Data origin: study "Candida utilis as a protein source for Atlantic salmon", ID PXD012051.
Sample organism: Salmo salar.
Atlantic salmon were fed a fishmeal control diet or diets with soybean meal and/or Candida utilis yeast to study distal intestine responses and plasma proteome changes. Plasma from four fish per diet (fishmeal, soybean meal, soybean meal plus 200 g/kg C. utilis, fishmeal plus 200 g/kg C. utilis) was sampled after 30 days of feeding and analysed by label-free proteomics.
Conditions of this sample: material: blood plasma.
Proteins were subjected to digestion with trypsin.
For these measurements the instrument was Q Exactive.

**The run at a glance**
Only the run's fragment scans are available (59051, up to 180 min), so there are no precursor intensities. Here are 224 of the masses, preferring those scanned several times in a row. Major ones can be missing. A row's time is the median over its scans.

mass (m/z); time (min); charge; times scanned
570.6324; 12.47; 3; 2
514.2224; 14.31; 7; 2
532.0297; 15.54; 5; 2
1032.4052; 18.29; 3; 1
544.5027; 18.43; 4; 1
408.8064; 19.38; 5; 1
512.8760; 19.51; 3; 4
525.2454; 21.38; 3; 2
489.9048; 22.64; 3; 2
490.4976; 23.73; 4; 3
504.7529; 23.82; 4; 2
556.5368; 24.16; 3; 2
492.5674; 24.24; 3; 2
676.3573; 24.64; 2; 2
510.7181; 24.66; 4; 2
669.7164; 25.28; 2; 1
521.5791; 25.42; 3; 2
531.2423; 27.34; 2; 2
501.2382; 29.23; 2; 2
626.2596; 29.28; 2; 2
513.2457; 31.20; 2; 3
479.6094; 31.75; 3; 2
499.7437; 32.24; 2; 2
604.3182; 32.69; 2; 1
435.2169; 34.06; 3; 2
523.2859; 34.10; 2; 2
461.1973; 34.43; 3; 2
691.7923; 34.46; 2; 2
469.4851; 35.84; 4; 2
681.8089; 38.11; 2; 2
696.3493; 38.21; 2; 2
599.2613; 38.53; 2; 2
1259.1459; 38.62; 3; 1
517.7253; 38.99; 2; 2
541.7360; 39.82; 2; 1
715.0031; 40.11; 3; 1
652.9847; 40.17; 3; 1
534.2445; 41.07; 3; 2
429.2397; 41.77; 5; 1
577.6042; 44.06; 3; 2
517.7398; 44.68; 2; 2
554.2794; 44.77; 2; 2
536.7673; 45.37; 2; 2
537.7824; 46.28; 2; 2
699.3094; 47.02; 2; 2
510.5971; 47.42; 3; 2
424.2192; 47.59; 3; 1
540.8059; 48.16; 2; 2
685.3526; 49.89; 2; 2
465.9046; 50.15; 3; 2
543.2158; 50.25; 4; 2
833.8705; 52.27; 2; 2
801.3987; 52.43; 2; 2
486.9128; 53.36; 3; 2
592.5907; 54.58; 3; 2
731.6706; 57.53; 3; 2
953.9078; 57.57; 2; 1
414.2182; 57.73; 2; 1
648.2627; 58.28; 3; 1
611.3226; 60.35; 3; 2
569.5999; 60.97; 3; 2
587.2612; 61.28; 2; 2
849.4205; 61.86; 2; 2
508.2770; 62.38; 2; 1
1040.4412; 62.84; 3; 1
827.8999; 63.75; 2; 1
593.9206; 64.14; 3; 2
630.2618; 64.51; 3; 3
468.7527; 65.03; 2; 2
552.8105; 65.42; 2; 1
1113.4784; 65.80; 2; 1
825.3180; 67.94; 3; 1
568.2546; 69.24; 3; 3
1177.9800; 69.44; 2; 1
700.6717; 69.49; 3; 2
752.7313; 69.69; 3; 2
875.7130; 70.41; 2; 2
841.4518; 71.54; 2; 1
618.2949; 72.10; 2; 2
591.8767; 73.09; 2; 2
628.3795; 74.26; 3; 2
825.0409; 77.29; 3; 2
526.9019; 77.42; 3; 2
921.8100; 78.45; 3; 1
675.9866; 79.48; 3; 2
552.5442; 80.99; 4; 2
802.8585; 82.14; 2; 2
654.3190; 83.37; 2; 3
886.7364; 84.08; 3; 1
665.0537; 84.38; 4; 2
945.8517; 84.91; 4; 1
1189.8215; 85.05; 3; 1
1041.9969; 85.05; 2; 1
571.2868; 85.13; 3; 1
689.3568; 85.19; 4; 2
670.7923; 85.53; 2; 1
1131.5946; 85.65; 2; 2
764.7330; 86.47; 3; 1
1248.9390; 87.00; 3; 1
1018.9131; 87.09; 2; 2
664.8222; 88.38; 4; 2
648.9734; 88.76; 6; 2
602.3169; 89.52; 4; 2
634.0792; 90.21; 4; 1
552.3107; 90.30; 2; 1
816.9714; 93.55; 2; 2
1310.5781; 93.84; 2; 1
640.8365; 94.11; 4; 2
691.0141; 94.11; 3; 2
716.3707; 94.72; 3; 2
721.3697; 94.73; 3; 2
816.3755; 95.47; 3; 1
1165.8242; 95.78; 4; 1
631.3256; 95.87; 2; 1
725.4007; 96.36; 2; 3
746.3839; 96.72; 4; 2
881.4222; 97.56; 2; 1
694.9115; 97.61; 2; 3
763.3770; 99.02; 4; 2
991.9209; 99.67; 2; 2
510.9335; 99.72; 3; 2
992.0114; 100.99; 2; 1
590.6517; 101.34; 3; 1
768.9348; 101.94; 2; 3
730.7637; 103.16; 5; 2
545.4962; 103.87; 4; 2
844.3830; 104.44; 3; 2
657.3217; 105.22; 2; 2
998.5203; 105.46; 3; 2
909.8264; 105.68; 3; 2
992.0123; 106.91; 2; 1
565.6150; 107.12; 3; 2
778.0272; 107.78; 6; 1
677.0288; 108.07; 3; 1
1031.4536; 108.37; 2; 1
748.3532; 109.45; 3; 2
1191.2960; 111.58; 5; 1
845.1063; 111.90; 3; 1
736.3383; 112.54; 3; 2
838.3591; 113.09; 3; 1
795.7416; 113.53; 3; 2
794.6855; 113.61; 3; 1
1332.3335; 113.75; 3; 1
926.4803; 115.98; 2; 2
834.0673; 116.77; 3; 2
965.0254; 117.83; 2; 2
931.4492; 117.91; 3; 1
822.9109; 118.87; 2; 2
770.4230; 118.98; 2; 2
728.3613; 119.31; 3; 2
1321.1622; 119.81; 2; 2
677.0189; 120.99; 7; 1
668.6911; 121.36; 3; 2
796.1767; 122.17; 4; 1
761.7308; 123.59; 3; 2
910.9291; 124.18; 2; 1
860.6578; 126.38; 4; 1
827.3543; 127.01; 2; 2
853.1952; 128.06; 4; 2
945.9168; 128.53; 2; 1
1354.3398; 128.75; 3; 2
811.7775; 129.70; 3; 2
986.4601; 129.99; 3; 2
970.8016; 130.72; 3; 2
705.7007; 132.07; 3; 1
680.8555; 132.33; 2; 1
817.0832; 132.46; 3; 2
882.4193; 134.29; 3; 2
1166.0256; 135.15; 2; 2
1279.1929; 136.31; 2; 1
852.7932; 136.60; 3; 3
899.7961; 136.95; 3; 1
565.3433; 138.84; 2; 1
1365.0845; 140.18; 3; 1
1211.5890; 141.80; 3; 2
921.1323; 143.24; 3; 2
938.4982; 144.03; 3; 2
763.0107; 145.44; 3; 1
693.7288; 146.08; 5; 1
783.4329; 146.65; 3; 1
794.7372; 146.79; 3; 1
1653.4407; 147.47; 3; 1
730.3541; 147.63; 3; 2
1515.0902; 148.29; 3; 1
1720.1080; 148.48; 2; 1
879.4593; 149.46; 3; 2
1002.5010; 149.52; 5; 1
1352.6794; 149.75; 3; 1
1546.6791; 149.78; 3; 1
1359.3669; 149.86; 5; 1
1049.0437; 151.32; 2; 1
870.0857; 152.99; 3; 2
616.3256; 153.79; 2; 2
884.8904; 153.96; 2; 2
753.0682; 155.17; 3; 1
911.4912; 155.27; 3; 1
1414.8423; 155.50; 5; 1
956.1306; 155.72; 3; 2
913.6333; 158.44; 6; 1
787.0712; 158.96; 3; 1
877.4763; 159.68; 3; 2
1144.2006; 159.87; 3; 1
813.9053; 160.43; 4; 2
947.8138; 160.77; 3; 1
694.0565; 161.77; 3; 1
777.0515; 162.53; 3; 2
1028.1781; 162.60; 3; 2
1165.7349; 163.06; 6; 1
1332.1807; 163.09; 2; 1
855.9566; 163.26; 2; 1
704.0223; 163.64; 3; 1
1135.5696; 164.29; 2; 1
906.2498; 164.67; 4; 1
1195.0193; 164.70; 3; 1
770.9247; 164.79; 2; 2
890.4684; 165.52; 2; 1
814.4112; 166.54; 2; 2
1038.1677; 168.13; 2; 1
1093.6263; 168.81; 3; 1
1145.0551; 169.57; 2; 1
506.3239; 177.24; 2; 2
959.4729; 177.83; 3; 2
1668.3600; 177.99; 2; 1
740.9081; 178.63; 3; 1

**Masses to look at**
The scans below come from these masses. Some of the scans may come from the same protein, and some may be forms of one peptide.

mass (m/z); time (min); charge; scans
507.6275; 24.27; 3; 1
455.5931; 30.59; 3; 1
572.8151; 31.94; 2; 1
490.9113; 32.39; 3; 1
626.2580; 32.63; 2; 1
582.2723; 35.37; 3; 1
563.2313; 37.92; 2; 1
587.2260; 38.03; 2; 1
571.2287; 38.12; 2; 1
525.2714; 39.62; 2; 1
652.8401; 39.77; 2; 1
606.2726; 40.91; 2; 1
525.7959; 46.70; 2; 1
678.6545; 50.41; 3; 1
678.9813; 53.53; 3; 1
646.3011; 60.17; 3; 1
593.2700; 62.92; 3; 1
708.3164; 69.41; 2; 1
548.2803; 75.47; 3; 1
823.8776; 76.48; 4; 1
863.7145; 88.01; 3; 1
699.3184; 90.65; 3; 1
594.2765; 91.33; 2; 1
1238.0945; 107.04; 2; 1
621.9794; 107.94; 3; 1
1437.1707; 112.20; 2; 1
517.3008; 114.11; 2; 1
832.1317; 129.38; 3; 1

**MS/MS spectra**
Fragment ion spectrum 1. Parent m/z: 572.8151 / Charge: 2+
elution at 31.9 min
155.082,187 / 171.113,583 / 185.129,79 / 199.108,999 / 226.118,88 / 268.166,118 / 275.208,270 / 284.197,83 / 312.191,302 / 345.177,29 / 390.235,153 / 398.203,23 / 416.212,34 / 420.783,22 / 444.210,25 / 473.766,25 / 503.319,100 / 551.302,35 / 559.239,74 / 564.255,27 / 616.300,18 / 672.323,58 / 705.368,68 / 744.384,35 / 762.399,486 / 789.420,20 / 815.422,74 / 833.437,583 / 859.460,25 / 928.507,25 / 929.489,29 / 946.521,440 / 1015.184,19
Best match: unknown

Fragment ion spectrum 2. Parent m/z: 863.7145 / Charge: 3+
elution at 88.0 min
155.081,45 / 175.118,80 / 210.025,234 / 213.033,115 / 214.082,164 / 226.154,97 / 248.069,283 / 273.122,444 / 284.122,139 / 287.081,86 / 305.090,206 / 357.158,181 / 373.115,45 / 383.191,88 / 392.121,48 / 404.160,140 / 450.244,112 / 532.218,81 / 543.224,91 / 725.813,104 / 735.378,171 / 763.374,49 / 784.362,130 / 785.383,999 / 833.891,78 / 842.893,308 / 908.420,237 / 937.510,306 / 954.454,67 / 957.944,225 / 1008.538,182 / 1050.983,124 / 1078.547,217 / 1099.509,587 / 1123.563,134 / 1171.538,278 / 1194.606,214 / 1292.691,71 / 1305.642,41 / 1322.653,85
Best match: SC[+57.0215]GSPGEVMN[+0.9840]GRYDLTEGVEFGAR (near certain)
Peak assignments:
mz,ion
785.383,y14 2+
1099.509,y20 2+
842.893,y15 2+
248.069,b2
1171.538,y22 2+
908.420,y16 2+
957.944,y17 2+
1078.547,y10
305.090,b3
735.378,y7
284.122,int(PGE)
1050.983,y19 2+
450.244,y4
383.191,int(PGEV)
287.081,b3-H2O
175.118,y1
833.891,y15-H2O 2+
392.121,b4
155.081,int(PG)

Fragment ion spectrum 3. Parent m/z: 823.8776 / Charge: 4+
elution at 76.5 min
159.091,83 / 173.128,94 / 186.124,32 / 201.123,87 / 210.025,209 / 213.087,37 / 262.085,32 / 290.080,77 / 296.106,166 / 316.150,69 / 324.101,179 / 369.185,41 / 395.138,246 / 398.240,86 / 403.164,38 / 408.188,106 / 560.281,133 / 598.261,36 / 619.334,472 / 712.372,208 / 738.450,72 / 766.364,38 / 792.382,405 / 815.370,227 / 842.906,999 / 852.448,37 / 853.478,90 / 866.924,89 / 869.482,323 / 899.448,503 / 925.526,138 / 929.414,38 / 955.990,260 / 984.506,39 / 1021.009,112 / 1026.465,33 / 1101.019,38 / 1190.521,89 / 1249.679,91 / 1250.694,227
Best match: EDGKWSSSTDC[+57.0215]ELITC[+57.0215]GEPRDPLVSSPNR (very likely)
Peak assignments:
mz,ion
842.906,y15 2+
899.448,y16 2+
619.334,y11 2+
792.382,y14 2+
869.482,y8
955.990,y17 2+
712.372,y13 2+
560.281,y5
159.091,W immonium
290.080,int(C[+57.0215]E)
369.185,y3-NH3
984.506,y9
403.164,int(C[+57.0215]EL)
213.087,int(DP)
852.448,y8-NH3
598.261,b5-H2O
262.085,int(TC[+57.0215])
186.124,int(GK)

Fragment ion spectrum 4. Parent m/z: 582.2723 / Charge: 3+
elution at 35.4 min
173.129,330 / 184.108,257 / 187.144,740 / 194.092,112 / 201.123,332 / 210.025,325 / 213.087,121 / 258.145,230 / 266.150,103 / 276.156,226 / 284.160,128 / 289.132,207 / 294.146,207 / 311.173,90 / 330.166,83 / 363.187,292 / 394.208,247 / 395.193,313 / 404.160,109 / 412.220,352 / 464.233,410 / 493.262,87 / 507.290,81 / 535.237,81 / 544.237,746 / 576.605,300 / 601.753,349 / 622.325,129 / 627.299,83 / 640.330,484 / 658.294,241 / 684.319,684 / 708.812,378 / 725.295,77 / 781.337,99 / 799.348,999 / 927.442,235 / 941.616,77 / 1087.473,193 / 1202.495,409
Best match: QTVTIDC[+57.0215]KDGYTSEK (near certain)
Peak assignments:
mz,ion
799.348,y7
544.237,y9 2+
684.319,y6
640.330,b6-H2O
464.233,y4
1202.495,y10
708.812,y12 2+
412.220,b4-H2O
601.753,y10 2+
201.123,int(TV)
173.129,int(TV-CO)
576.605,p-NH3 3+
363.187,y3
658.294,y11 2+
927.442,y8
258.145,y2-H2O
276.156,y2
289.132,int(C[+57.0215]K)
1087.473,y9
213.087,b2-NH3
404.160,int(DC[+57.0215]K)
781.337,y7-H2O
311.173,b3-H2O
627.299,y5
330.166,int(TID)
535.237,y9-H2O 2+

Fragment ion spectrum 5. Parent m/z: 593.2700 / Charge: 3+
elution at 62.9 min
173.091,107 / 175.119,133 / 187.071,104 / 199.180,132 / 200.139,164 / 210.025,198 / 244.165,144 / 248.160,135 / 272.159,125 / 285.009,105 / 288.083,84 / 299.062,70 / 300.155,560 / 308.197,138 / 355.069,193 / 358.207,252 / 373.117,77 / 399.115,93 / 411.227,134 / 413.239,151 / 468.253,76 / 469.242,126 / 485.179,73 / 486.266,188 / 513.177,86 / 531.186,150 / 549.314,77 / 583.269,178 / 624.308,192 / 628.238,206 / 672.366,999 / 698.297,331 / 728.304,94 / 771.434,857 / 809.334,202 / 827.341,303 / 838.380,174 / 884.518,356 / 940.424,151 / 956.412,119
Best match: ASC[+57.0215]PDPPIIEN[+0.9840]GDYTK (near certain)
Peak assignments:
mz,ion
698.297,y6
827.341,y7
628.238,b6
809.334,y7-H2O
624.308,y11 2+
583.269,y5
838.380,b8
940.424,y8
531.186,b5
308.197,int(PPI)
248.160,y2
411.227,y3
513.177,b5-H2O
288.083,int(N[+0.9840]GD)
373.117,int(C[+57.0215]PD)

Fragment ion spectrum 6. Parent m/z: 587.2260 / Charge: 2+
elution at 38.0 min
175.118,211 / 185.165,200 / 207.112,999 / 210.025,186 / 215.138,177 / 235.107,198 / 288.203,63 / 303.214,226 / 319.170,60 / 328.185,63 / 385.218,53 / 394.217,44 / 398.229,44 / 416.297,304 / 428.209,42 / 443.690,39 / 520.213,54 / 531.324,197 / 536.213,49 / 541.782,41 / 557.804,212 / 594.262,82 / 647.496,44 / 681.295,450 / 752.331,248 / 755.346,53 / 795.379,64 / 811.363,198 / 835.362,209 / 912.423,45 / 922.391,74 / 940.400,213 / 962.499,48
Best match: NC[+57.0215]M[+15.9949]ASGW[+31.9898]SGR (very likely)
Peak assignments:
mz,ion
681.295,y6
752.331,y7
175.118,y1
835.362,y8-CH4SO
594.262,y5
319.170,y3
520.213,y4-NH3

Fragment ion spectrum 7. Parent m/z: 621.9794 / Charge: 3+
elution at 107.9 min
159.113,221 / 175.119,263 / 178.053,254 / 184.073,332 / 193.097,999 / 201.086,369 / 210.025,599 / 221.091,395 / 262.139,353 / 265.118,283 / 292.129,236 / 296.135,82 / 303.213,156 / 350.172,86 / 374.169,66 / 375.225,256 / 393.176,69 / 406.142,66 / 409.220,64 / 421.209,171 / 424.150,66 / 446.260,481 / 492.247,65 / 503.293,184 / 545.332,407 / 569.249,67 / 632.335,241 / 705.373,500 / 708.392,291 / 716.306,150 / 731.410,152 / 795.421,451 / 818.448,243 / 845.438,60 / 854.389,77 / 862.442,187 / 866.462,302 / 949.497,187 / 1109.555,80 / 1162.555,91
Best match: YQTVTQTPFSLDHAPR as its M+3 isotope (toss-up); YQTVTQ[+0.9840]TPFSLDHAPR as its M+2 isotope (long shot)
A deamidated peptide is hard to tell from a heavier isotope of the unmodified one.
Peak assignments, taking the likeliest candidate:
mz,ion
795.421,y7
708.392,y6
175.119,y1
292.129,b2
393.176,b3
492.247,b4

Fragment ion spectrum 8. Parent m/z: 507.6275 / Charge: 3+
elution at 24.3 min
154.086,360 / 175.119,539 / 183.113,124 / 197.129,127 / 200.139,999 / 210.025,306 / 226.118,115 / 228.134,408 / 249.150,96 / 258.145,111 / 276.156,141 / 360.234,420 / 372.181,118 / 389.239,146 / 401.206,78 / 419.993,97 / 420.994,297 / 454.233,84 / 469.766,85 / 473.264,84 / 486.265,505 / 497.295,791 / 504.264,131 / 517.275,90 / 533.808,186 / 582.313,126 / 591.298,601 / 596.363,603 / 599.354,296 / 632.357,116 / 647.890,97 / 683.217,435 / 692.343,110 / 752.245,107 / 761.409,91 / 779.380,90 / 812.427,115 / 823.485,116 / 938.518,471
Best match: NLLNKDNIVHGKR (near certain)
Peak assignments:
mz,ion
200.139,a2
497.295,y4
596.363,y5
175.119,y1
938.518,y8
360.234,y3
228.134,b2
533.808,y9 2+
582.313,y10-NH3 2+
823.485,y7
812.427,b7
249.150,y4 2+
469.766,y8 2+

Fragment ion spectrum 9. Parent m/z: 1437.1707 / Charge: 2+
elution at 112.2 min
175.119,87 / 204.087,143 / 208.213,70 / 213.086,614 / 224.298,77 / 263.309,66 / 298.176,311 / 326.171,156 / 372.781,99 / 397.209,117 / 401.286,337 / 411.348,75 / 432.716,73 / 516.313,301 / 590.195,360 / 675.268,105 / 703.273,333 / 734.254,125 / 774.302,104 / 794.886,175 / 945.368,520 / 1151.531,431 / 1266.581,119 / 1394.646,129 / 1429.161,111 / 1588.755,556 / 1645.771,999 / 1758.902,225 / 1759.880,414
Best match: C[+39.9949]YAPDIANGAVIGPPKDNYNEDDILR (long shot)
Peak assignments:
mz,ion
1645.771,y14
213.086,int(PD)
1588.755,y13
945.368,b9
1151.531,y9
590.195,b5
401.286,y3
703.273,b6
516.313,y4
794.886,y13 2+
326.171,int(PDI)
1394.646,y11
1266.581,y10
397.209,int(APDI)
774.302,b7
175.119,y1

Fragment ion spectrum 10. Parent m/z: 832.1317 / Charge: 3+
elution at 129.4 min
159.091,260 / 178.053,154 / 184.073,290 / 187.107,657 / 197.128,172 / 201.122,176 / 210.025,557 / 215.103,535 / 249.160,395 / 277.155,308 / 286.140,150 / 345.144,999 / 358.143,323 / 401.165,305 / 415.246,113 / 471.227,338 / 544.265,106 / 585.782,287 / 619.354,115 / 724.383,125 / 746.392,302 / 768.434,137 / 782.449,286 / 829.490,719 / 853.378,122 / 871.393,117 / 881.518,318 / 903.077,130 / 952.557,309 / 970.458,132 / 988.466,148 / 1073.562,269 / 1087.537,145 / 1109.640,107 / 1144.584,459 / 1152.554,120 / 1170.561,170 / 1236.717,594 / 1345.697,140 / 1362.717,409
Best match: YILLAHAVAVGAGIAEDPMEIIVK as its M+1 isotope (very likely)
Peak assignments:
mz,ion
829.490,y7
1236.717,b13
1144.584,y10
249.160,a2
471.227,int(PMEI)
358.143,int(PME)
881.518,b8
952.557,b9
277.155,b2
782.449,b7
1073.562,y9
415.246,y7 2+

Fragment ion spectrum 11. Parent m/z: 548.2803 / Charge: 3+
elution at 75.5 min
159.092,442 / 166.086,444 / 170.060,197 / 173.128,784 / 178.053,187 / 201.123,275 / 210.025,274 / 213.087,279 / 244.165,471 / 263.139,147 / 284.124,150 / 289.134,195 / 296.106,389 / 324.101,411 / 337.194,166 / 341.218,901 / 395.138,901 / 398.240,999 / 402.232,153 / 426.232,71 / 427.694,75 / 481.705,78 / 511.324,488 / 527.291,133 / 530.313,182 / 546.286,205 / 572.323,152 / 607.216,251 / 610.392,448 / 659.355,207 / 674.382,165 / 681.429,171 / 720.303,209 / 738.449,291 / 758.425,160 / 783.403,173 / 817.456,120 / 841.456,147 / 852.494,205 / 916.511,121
Best match: C[+57.0215]YAPDIANGAVIGPPK (near certain)
Peak assignments:
mz,ion
398.240,y4
341.218,y3
395.138,b3
511.324,y5
244.165,y2
610.392,y6
324.101,b2
296.106,a2
738.449,y8
213.087,int(PD)
607.216,b5
720.303,b6
852.494,y9
681.429,y7
284.124,int(APD)

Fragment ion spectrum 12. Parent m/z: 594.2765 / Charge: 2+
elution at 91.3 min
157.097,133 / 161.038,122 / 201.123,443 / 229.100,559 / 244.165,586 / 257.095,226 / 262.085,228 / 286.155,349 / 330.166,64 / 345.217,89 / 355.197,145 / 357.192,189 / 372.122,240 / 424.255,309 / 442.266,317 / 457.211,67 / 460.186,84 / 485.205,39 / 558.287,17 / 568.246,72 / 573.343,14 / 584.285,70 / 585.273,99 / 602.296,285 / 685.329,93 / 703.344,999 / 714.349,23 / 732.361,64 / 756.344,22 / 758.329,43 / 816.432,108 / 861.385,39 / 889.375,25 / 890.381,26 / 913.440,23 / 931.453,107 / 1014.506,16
Best match: C[+39.9949]IDITC[+57.0215]PTPK (likely)
Peak assignments:
mz,ion
703.344,y6
244.165,y2
229.100,a2
442.266,y4
424.255,y4-H2O
602.296,y5
372.122,b3
262.085,int(TC[+57.0215])
257.095,b2
816.432,y7
931.453,y8
585.273,p-H2O 2+
685.329,y6-H2O
460.186,int(TC[+57.0215]PT)
568.246,b5-H2O
584.285,y5-H2O
457.211,a4
330.166,int(DIT)
485.205,b4
913.440,y8-H2O

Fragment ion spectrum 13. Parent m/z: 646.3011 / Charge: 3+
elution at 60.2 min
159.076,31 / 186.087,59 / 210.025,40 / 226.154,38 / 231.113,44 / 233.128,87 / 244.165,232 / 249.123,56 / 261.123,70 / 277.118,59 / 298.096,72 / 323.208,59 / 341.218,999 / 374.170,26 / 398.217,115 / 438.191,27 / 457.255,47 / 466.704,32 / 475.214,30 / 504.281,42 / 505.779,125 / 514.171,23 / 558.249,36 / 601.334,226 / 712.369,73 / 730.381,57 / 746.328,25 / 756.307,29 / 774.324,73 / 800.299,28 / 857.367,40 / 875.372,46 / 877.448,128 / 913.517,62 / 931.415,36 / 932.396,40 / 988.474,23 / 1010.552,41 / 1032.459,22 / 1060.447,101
Best match: FLHC[+57.0215]SETGQFEPYPPK (near certain)
Peak assignments:
mz,ion
341.218,y3
244.165,y2
601.334,y5
877.448,y7
398.217,b3
1060.447,b9
233.128,int(PY-CO)
712.369,y6-H2O
774.324,b6
298.096,int(HC[+57.0215])
261.123,int(PY)
186.087,int(GQ)
277.118,int(FE)
323.208,y3-H2O
730.381,y6
249.123,int(FE-CO)
875.372,b7
504.281,y4
932.396,b8
857.367,b7-H2O
226.154,y2-H2O
558.249,b4
466.704,b8 2+
159.076,int(TG)
756.307,b6-H2O
438.191,b7 2+
374.170,int(FEP)
746.328,a6
514.171,int(HC[+57.0215]SE)
988.474,y8-NH3
1032.459,a9

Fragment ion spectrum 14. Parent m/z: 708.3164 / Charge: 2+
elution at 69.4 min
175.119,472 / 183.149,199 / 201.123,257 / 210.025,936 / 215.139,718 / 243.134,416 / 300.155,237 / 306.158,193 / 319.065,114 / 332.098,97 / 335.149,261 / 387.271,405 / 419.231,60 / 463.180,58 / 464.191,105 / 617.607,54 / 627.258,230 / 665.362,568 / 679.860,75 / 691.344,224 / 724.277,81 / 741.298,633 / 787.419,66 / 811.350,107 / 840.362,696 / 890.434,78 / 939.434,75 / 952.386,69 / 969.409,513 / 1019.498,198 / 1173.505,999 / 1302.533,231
Best match: IEGFEVNYEC[+57.0215]R (near certain)
Peak assignments:
mz,ion
1173.505,y9
215.139,a2
840.362,y6
741.298,y5
969.409,y7
175.119,y1
243.134,b2
335.149,y2
300.155,b3
1302.533,y10
627.258,y4
464.191,y3
724.277,y5-NH3
952.386,y7-NH3
463.180,int(EGFE)

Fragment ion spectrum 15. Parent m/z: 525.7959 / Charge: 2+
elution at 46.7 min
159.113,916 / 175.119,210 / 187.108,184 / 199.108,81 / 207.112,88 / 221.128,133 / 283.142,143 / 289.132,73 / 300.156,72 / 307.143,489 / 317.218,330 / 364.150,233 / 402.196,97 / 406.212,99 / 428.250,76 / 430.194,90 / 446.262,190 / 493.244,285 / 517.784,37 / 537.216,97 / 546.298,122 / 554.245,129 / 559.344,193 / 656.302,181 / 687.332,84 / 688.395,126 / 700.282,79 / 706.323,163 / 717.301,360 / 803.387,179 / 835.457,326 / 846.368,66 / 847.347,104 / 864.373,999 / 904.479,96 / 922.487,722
Best match: KSFEIEGLK (near certain)
Peak assignments:
mz,ion
922.487,y8
317.218,y3
835.457,y7
364.150,int(SFE)
559.344,y5
446.262,y4
688.395,y6
904.479,b8
199.108,b2-NH3
428.250,y4-H2O
300.156,int(IEG)

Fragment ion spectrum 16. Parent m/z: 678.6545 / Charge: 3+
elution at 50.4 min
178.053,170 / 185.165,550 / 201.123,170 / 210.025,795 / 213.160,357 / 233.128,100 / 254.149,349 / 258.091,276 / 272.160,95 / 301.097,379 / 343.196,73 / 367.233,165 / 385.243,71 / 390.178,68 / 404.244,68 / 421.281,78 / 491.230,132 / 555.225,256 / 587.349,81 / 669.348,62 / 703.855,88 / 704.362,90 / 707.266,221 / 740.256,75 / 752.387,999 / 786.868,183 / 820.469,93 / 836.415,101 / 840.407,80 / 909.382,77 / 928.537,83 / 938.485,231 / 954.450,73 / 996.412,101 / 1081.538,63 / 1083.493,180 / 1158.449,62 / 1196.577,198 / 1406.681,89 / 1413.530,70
Compared with scan 5, this peptide measures about 256.15 Da heavier. Moved by the same mass, divided by the ion's charge: that scan's y6 to 954.450 (y8 here), y7 to 1083.493 (y9 here), y8 to 1196.577 (y10 here), y11 2+ to 752.387 (y13 2+ here).
Best match: ASC[+57.0215]PDPPIIENGDYTKEK (very likely)
Peak assignments:
mz,ion
752.387,y13 2+
301.097,b3-H2O
1196.577,y10
1083.493,y9
704.362,y12 2+ isotope
703.855,y12 2+
840.407,y7
421.281,int(PPII)
954.450,y8

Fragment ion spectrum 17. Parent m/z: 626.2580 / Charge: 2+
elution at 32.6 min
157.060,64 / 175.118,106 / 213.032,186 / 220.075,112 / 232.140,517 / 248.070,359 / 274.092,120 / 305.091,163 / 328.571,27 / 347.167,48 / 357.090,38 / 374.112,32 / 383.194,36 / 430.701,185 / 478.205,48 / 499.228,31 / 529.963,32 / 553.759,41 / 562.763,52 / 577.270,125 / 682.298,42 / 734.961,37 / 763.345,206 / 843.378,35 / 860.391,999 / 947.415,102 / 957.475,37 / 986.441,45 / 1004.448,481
Relative to scan 2, the neutral mass is about 1337.62 Da lighter. Shared peaks include that scan's b2, b3 and y1. Moved by the same mass, divided by the ion's charge: scan 2's y20 2+ to 430.701 (y8 2+ here).
Best match: SC[+57.0215]GSPGEVMN[+0.9840]GR (near certain)
Peak assignments:
mz,ion
860.391,y8
232.140,y2
1004.448,y10
248.070,b2
763.345,y7
430.701,y8 2+
305.091,b3
577.270,y5
220.075,a2
175.118,y1
947.415,y9
478.205,y4
347.167,y3
986.441,y10-H2O
383.194,int(PGEV)
843.378,y8-NH3
374.112,b4-H2O

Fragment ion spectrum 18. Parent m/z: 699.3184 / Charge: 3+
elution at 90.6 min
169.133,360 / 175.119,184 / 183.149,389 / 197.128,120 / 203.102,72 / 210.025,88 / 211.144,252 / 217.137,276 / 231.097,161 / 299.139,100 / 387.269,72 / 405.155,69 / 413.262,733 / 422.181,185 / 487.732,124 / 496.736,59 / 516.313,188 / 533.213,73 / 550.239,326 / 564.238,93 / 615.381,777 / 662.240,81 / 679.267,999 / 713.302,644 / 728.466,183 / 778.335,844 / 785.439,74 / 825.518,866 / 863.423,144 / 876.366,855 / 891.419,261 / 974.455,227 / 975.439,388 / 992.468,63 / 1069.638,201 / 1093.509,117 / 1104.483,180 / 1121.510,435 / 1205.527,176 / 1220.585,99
Best match: RDYEDVITEVYYQC[+57.0215]SR (near certain)
Peak assignments:
mz,ion
679.267,b5
876.366,y6
778.335,b6
713.302,y5
1121.510,b9
975.439,y7
550.239,y4
891.419,b7
974.455,b8-H2O
422.181,y3
175.119,y1
1104.483,y8
1205.527,y9
231.097,int(TE)
863.423,a7
487.732,b8-H2O 2+
1093.509,a9
1220.585,b10
564.238,b4
662.240,b5-NH3
533.213,y4-NH3
203.102,int(TE-CO)
405.155,y3-NH3
992.468,b8
496.736,b8 2+

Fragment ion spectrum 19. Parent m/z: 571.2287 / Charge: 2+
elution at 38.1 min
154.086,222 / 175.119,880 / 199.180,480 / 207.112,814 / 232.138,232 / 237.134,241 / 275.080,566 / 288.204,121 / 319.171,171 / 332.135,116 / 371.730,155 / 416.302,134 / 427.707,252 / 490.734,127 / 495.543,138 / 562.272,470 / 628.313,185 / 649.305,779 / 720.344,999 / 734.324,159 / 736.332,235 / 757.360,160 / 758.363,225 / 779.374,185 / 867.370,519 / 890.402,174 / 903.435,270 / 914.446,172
Relative to scan 6, this peptide measures about 31.99 Da lighter. The peaks in common include that scan's y1 and y3. Shifted by that mass: scan 6's y5 to 562.272, y6 to 649.305, y7 to 720.344.
Best match: NC[+57.0215]M[+15.9949]ASGWSGR (near certain)
Peak assignments:
mz,ion
720.344,y7
175.119,y1
649.305,y6
275.080,b2
867.370,y8
562.272,y5
232.138,y2
319.171,y3

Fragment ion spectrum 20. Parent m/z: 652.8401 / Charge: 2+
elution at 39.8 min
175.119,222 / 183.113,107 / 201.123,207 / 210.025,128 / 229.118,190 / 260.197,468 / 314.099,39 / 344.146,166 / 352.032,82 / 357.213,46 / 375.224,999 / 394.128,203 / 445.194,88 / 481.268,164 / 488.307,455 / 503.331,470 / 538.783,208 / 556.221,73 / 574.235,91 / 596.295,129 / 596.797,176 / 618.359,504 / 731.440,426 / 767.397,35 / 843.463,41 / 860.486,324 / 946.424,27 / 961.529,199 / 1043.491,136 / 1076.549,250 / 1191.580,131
Best match: LDDTEIDKTVR (near certain)
Peak assignments:
mz,ion
618.359,y5
503.331,y4
731.440,y6
860.486,y7
1076.549,y9
175.119,y1
538.783,y9 2+
201.123,a2
961.529,y8
229.118,b2
596.797,y10 2+ isotope
344.146,b3
481.268,y8 2+
1191.580,y10
596.295,y10 2+
574.235,b5
445.194,b4
556.221,b5-H2O
357.213,int(IDK)
843.463,y7-NH3

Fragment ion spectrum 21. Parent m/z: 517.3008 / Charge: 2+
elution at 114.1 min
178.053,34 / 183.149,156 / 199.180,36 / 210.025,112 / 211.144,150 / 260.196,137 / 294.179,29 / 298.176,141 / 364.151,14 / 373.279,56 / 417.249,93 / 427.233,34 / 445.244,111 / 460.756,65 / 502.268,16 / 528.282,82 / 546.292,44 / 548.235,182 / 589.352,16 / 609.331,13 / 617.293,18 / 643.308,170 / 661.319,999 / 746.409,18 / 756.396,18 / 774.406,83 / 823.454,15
Best match: no peptide assigned

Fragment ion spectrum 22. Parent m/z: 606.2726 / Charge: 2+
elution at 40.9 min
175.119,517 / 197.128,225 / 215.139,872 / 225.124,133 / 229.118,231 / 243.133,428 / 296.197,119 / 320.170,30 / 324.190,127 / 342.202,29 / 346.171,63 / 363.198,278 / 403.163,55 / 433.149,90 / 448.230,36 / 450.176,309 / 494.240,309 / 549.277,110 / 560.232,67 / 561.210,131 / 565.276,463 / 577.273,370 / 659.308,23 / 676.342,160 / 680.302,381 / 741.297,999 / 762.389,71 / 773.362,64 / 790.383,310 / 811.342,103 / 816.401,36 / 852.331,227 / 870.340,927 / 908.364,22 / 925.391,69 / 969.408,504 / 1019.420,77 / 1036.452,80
Best match: ELVEYQC[+57.0215]DR (near certain)
Peak assignments:
mz,ion
741.297,y5
870.340,y6
215.139,a2
175.119,y1
969.408,y7
243.133,b2
450.176,y3
229.118,int(VE)
852.331,y6-H2O
225.124,b2-H2O
561.210,y4-NH3
324.190,b3-H2O
433.149,y3-NH3
1019.420,b8-H2O
342.202,b3

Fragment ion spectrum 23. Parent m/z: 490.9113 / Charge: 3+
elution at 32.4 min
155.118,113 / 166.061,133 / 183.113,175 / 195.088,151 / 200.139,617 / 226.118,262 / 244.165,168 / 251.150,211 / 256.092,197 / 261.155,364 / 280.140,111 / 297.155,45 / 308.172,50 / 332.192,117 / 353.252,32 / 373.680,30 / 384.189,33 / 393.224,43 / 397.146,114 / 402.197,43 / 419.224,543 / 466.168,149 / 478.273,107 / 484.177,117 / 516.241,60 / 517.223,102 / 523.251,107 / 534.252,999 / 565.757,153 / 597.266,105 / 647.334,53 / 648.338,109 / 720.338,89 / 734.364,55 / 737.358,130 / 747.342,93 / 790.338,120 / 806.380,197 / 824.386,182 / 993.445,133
Best match: NIIHGSDSLDSANK (near certain)
Peak assignments:
mz,ion
534.252,y5
200.139,a2
419.224,y4
261.155,y2
251.150,int(IH)
806.380,b8-H2O
824.386,b8
565.757,y11 2+
195.088,int(HG)
993.445,y10
737.358,b7
332.192,y3
397.146,int(HGSD)
478.273,b4
517.223,y5-NH3
516.241,y5-H2O
734.364,y7
647.334,y6
308.172,int(IHG)
402.197,y4-NH3

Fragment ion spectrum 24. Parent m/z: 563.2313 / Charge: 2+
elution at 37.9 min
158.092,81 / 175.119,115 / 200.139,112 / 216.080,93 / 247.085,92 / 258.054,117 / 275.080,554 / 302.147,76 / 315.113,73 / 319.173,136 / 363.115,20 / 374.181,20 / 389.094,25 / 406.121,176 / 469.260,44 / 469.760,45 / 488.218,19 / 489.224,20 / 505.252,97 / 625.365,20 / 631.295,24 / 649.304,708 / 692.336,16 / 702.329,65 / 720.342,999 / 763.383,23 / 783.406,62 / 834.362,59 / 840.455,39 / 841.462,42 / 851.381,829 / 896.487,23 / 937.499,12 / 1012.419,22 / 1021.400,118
Compared with scan 19, the neutral mass is about 15.99 Da lighter. Recurring here: scan 19's b2, y1, y3, y6 and y7. Moved by the same mass: that scan's y8 to 851.381.
Best match: NC[+57.0215]MASGWSGR (near certain)
Peak assignments:
mz,ion
720.342,y7
851.381,y8
649.304,y6
275.080,b2
406.121,b3
319.173,y3
258.054,b2-NH3
175.119,y1
505.252,y4
247.085,a2
158.092,y1-NH3
302.147,y3-NH3
702.329,y7-H2O
834.362,y8-NH3
389.094,b3-NH3
631.295,y6-H2O
363.115,int(C[+57.0215]MA)

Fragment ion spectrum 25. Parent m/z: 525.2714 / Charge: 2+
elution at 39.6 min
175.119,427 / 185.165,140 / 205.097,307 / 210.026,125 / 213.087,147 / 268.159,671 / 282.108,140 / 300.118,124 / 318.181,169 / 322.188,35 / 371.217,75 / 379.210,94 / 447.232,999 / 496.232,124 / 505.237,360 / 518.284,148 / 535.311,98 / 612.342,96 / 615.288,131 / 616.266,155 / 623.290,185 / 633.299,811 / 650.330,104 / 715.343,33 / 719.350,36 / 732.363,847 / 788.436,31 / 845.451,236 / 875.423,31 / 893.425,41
Best match: GFIVQSNER (near certain)
Peak assignments:
mz,ion
732.363,y6
633.299,y5
175.119,y1
505.237,y4
205.097,b2
845.451,y7
318.181,b3
616.266,y5-NH3
615.288,y5-H2O
715.343,y6-NH3
875.423,b8

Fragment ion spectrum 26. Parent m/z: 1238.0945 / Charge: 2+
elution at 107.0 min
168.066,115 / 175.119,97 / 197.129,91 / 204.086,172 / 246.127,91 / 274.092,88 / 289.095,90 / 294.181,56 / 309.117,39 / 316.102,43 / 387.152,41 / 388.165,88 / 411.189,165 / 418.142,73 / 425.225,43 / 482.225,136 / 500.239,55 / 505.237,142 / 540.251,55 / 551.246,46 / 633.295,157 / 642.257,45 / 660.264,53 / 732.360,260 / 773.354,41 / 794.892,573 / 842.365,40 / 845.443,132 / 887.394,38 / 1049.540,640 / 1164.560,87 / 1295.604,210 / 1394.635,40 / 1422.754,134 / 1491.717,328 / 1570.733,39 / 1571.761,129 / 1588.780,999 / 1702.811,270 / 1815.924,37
Relative to scan 25, this peptide measures about 1425.65 Da heavier. Shared peaks include that scan's y1, y4, y5, y6 and y7.
Best match: EIEGAC[+57.0215]INPPVMN[+0.9840]GFIVQSNER (very likely)
Peak assignments:
mz,ion
1588.780,y14
1049.540,y9
794.892,y14 2+
1491.717,y13
1702.811,y15
732.360,y6
1295.604,y11
411.189,b4-H2O
633.295,y5
505.237,y4
482.225,b5-H2O
845.443,y7
1571.761,y14-NH3
175.119,y1
197.129,int(PV)
289.095,int(GAC[+57.0215])
388.165,int(C[+57.0215]IN)
1164.560,y10
294.181,int(PPV)
500.239,b5
540.251,int(PPVMN[+0.9840])
660.264,b6
642.257,b6-H2O
425.225,int(PPVM)
773.354,b7
887.394,b8
1815.924,y16

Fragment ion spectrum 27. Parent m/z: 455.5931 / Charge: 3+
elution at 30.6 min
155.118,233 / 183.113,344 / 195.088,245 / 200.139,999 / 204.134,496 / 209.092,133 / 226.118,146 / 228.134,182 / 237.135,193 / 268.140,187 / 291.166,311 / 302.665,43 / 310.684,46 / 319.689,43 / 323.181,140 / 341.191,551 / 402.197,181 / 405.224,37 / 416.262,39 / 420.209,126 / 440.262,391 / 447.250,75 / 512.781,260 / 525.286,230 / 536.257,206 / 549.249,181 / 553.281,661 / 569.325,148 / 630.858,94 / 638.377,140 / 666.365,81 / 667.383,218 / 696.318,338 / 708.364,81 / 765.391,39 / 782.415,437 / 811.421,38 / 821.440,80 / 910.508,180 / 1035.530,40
Against scan 8, this peptide measures about 156.10 Da lighter. Recurring here: scan 8's b2. Moved by the same mass: that scan's y3 to 204.134 (y2 here), y4 to 341.191 (y3 here), y5 to 440.262 (y4 here), y7 to 667.383 (y6 here), y8 to 782.415 (y7 here).
Best match: NLLNKDNIVHGK (near certain)
Peak assignments:
mz,ion
200.139,a2
341.191,y3
204.134,y2
782.415,y7
440.262,y4
512.781,y9 2+
195.088,int(HG)
667.383,y6
237.135,int(VH)
228.134,b2
910.508,y8
569.325,y10 2+
323.181,y3-H2O
447.250,y8-NH3 2+
765.391,y7-NH3
Another precursor seems to contribute: QRPNGIFEESGK, charge 3, m/z 454.56; its peaks: y3 291.166, y4 420.209, y5 549.249, b5 553.281, b6 666.365, y6 696.318

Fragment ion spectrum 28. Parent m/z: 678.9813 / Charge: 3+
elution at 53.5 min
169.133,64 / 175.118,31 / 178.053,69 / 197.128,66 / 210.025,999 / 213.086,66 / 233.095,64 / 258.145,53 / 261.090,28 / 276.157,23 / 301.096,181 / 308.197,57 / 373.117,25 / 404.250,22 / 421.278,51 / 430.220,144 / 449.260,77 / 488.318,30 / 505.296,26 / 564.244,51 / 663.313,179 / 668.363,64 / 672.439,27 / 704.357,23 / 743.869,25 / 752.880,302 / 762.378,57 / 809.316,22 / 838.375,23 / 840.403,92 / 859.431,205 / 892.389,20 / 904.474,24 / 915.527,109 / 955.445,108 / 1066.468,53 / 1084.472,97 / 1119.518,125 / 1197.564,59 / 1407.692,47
Against scan 16, this peptide measures about 0.98 Da heavier. The peaks in common include scan 16's y7. Shifted by that mass, divided by the ion's charge: that scan's y8 to 955.445, y9 to 1084.472, y10 to 1197.564, y12 2+ to 704.357, y13 2+ to 752.880.
Best match: ASC[+57.0215]PDPPIIEN[+0.9840]GDYTKEK (near certain)
Peak assignments:
mz,ion
752.880,y13 2+
301.096,b3-H2O
955.445,y8
1084.472,y9
840.403,y7
668.363,y5
1197.564,y10
308.197,int(PPI)
258.145,y2-H2O
1066.468,y9-H2O
421.278,int(PPII)
1407.692,y12
505.296,y4
743.869,y13-H2O 2+
373.117,int(C[+57.0215]PD)
704.357,y12 2+
838.375,b8
276.157,y2
404.250,y3

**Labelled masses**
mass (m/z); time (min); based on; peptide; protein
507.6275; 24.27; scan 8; NLLNKDNIVHGKR; Complement factor H (A0ABM3CBC1)
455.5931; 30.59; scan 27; NLLNKDNIVHGK; Complement factor H (A0ABM3CBC1)
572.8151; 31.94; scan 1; not assigned; -
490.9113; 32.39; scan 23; NIIHGSDSLDSANK; NDKA
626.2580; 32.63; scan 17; SC[+57.0215]GSPGEVMN[+0.9840]GR; C4b-binding protein alpha chain-like isoform X1 (A0ABM3FA09)
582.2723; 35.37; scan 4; QTVTIDC[+57.0215]KDGYTSEK; a variant or close relative of Complement factor H (A0ABM3CBC1)
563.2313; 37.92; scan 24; NC[+57.0215]MASGWSGR; C4b-binding protein alpha chain-like isoform X1 (A0ABM3FA09)
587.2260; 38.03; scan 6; NC[+57.0215]M[+15.9949]ASGW[+31.9898]SGR; C4b-binding protein alpha chain-like isoform X1 (A0ABM3FA09)
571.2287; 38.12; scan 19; NC[+57.0215]M[+15.9949]ASGWSGR; C4b-binding protein alpha chain-like isoform X1 (A0ABM3FA09)
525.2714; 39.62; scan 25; GFIVQSNER; Complement factor H (A0ABM3CBC1)
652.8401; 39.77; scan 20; LDDTEIDKTVR; Complement factor H (A0ABM3CBC1)
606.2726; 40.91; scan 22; ELVEYQC[+57.0215]DR; C4b-binding protein alpha chain-like isoform X1 (A0ABM3FA09)
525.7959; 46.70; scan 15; KSFEIEGLK; Complement factor H (A0ABM3CBC1)
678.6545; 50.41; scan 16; ASC[+57.0215]PDPPIIENGDYTKEK; Complement factor H (A0ABM3CBC1)
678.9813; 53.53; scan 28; ASC[+57.0215]PDPPIIEN[+0.9840]GDYTKEK; Complement factor H (A0ABM3CBC1)
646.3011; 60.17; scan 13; FLHC[+57.0215]SETGQFEPYPPK; C4b-binding protein alpha chain-like isoform X1 (A0ABM3FA09)
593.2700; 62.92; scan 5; ASC[+57.0215]PDPPIIEN[+0.9840]GDYTK; Complement factor H (A0ABM3CBC1)
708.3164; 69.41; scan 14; IEGFEVNYEC[+57.0215]R; Complement factor H (A0ABM3CBC1)
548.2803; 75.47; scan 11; C[+57.0215]YAPDIANGAVIGPPK; Complement factor H (A0ABM3CBC1)
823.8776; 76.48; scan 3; EDGKWSSSTDC[+57.0215]ELITC[+57.0215]GEPRDPLVSSPNR; Complement factor H (A0ABM3CBC1)
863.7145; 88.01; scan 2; SC[+57.0215]GSPGEVMN[+0.9840]GRYDLTEGVEFGAR; C4b-binding protein alpha chain-like isoform X1 (A0ABM3FA09)
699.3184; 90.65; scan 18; RDYEDVITEVYYQC[+57.0215]SR; Complement factor H (A0ABM3CBC1)
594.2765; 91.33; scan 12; C[+39.9949]IDITC[+57.0215]PTPK (uncertain); C4b-binding protein alpha chain-like isoform X1 (A0ABM3FA09), if the peptide is right
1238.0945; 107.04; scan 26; EIEGAC[+57.0215]INPPVMN[+0.9840]GFIVQSNER; Complement factor H (A0ABM3CBC1)
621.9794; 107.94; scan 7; YQTVTQTPFSLDHAPR as its M+3 isotope (uncertain); ttn.2, if the peptide is right
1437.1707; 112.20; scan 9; C[+39.9949]YAPDIANGAVIGPPKDNYNEDDILR (only a guess); Complement factor H (A0ABM3CBC1), if the peptide is right
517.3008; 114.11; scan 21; not assigned; -
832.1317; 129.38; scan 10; YILLAHAVAVGAGIAEDPMEIIVK as its M+1 isotope; Cadherin-1 (A0A1S3PUT7)

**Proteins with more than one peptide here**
- Scans 2, 6, 13, 17, 19, 22 and 24: 5 peptides of C4b-binding protein alpha chain-like isoform X1 (LOC106612146, A0ABM3FA09). These scans cover residues 90-113, 131-140, 172-180 and 189-204 of its 313 residues. Scan 12 may belong here too.
- Scans 3, 4, 5, 8, 11, 14, 15, 16, 18, 20, 25, 26, 27 and 28: 13 peptides of Complement factor H (LOC106595673, A0ABM3CBC1) or of its close relatives. Scan 9 may belong here too.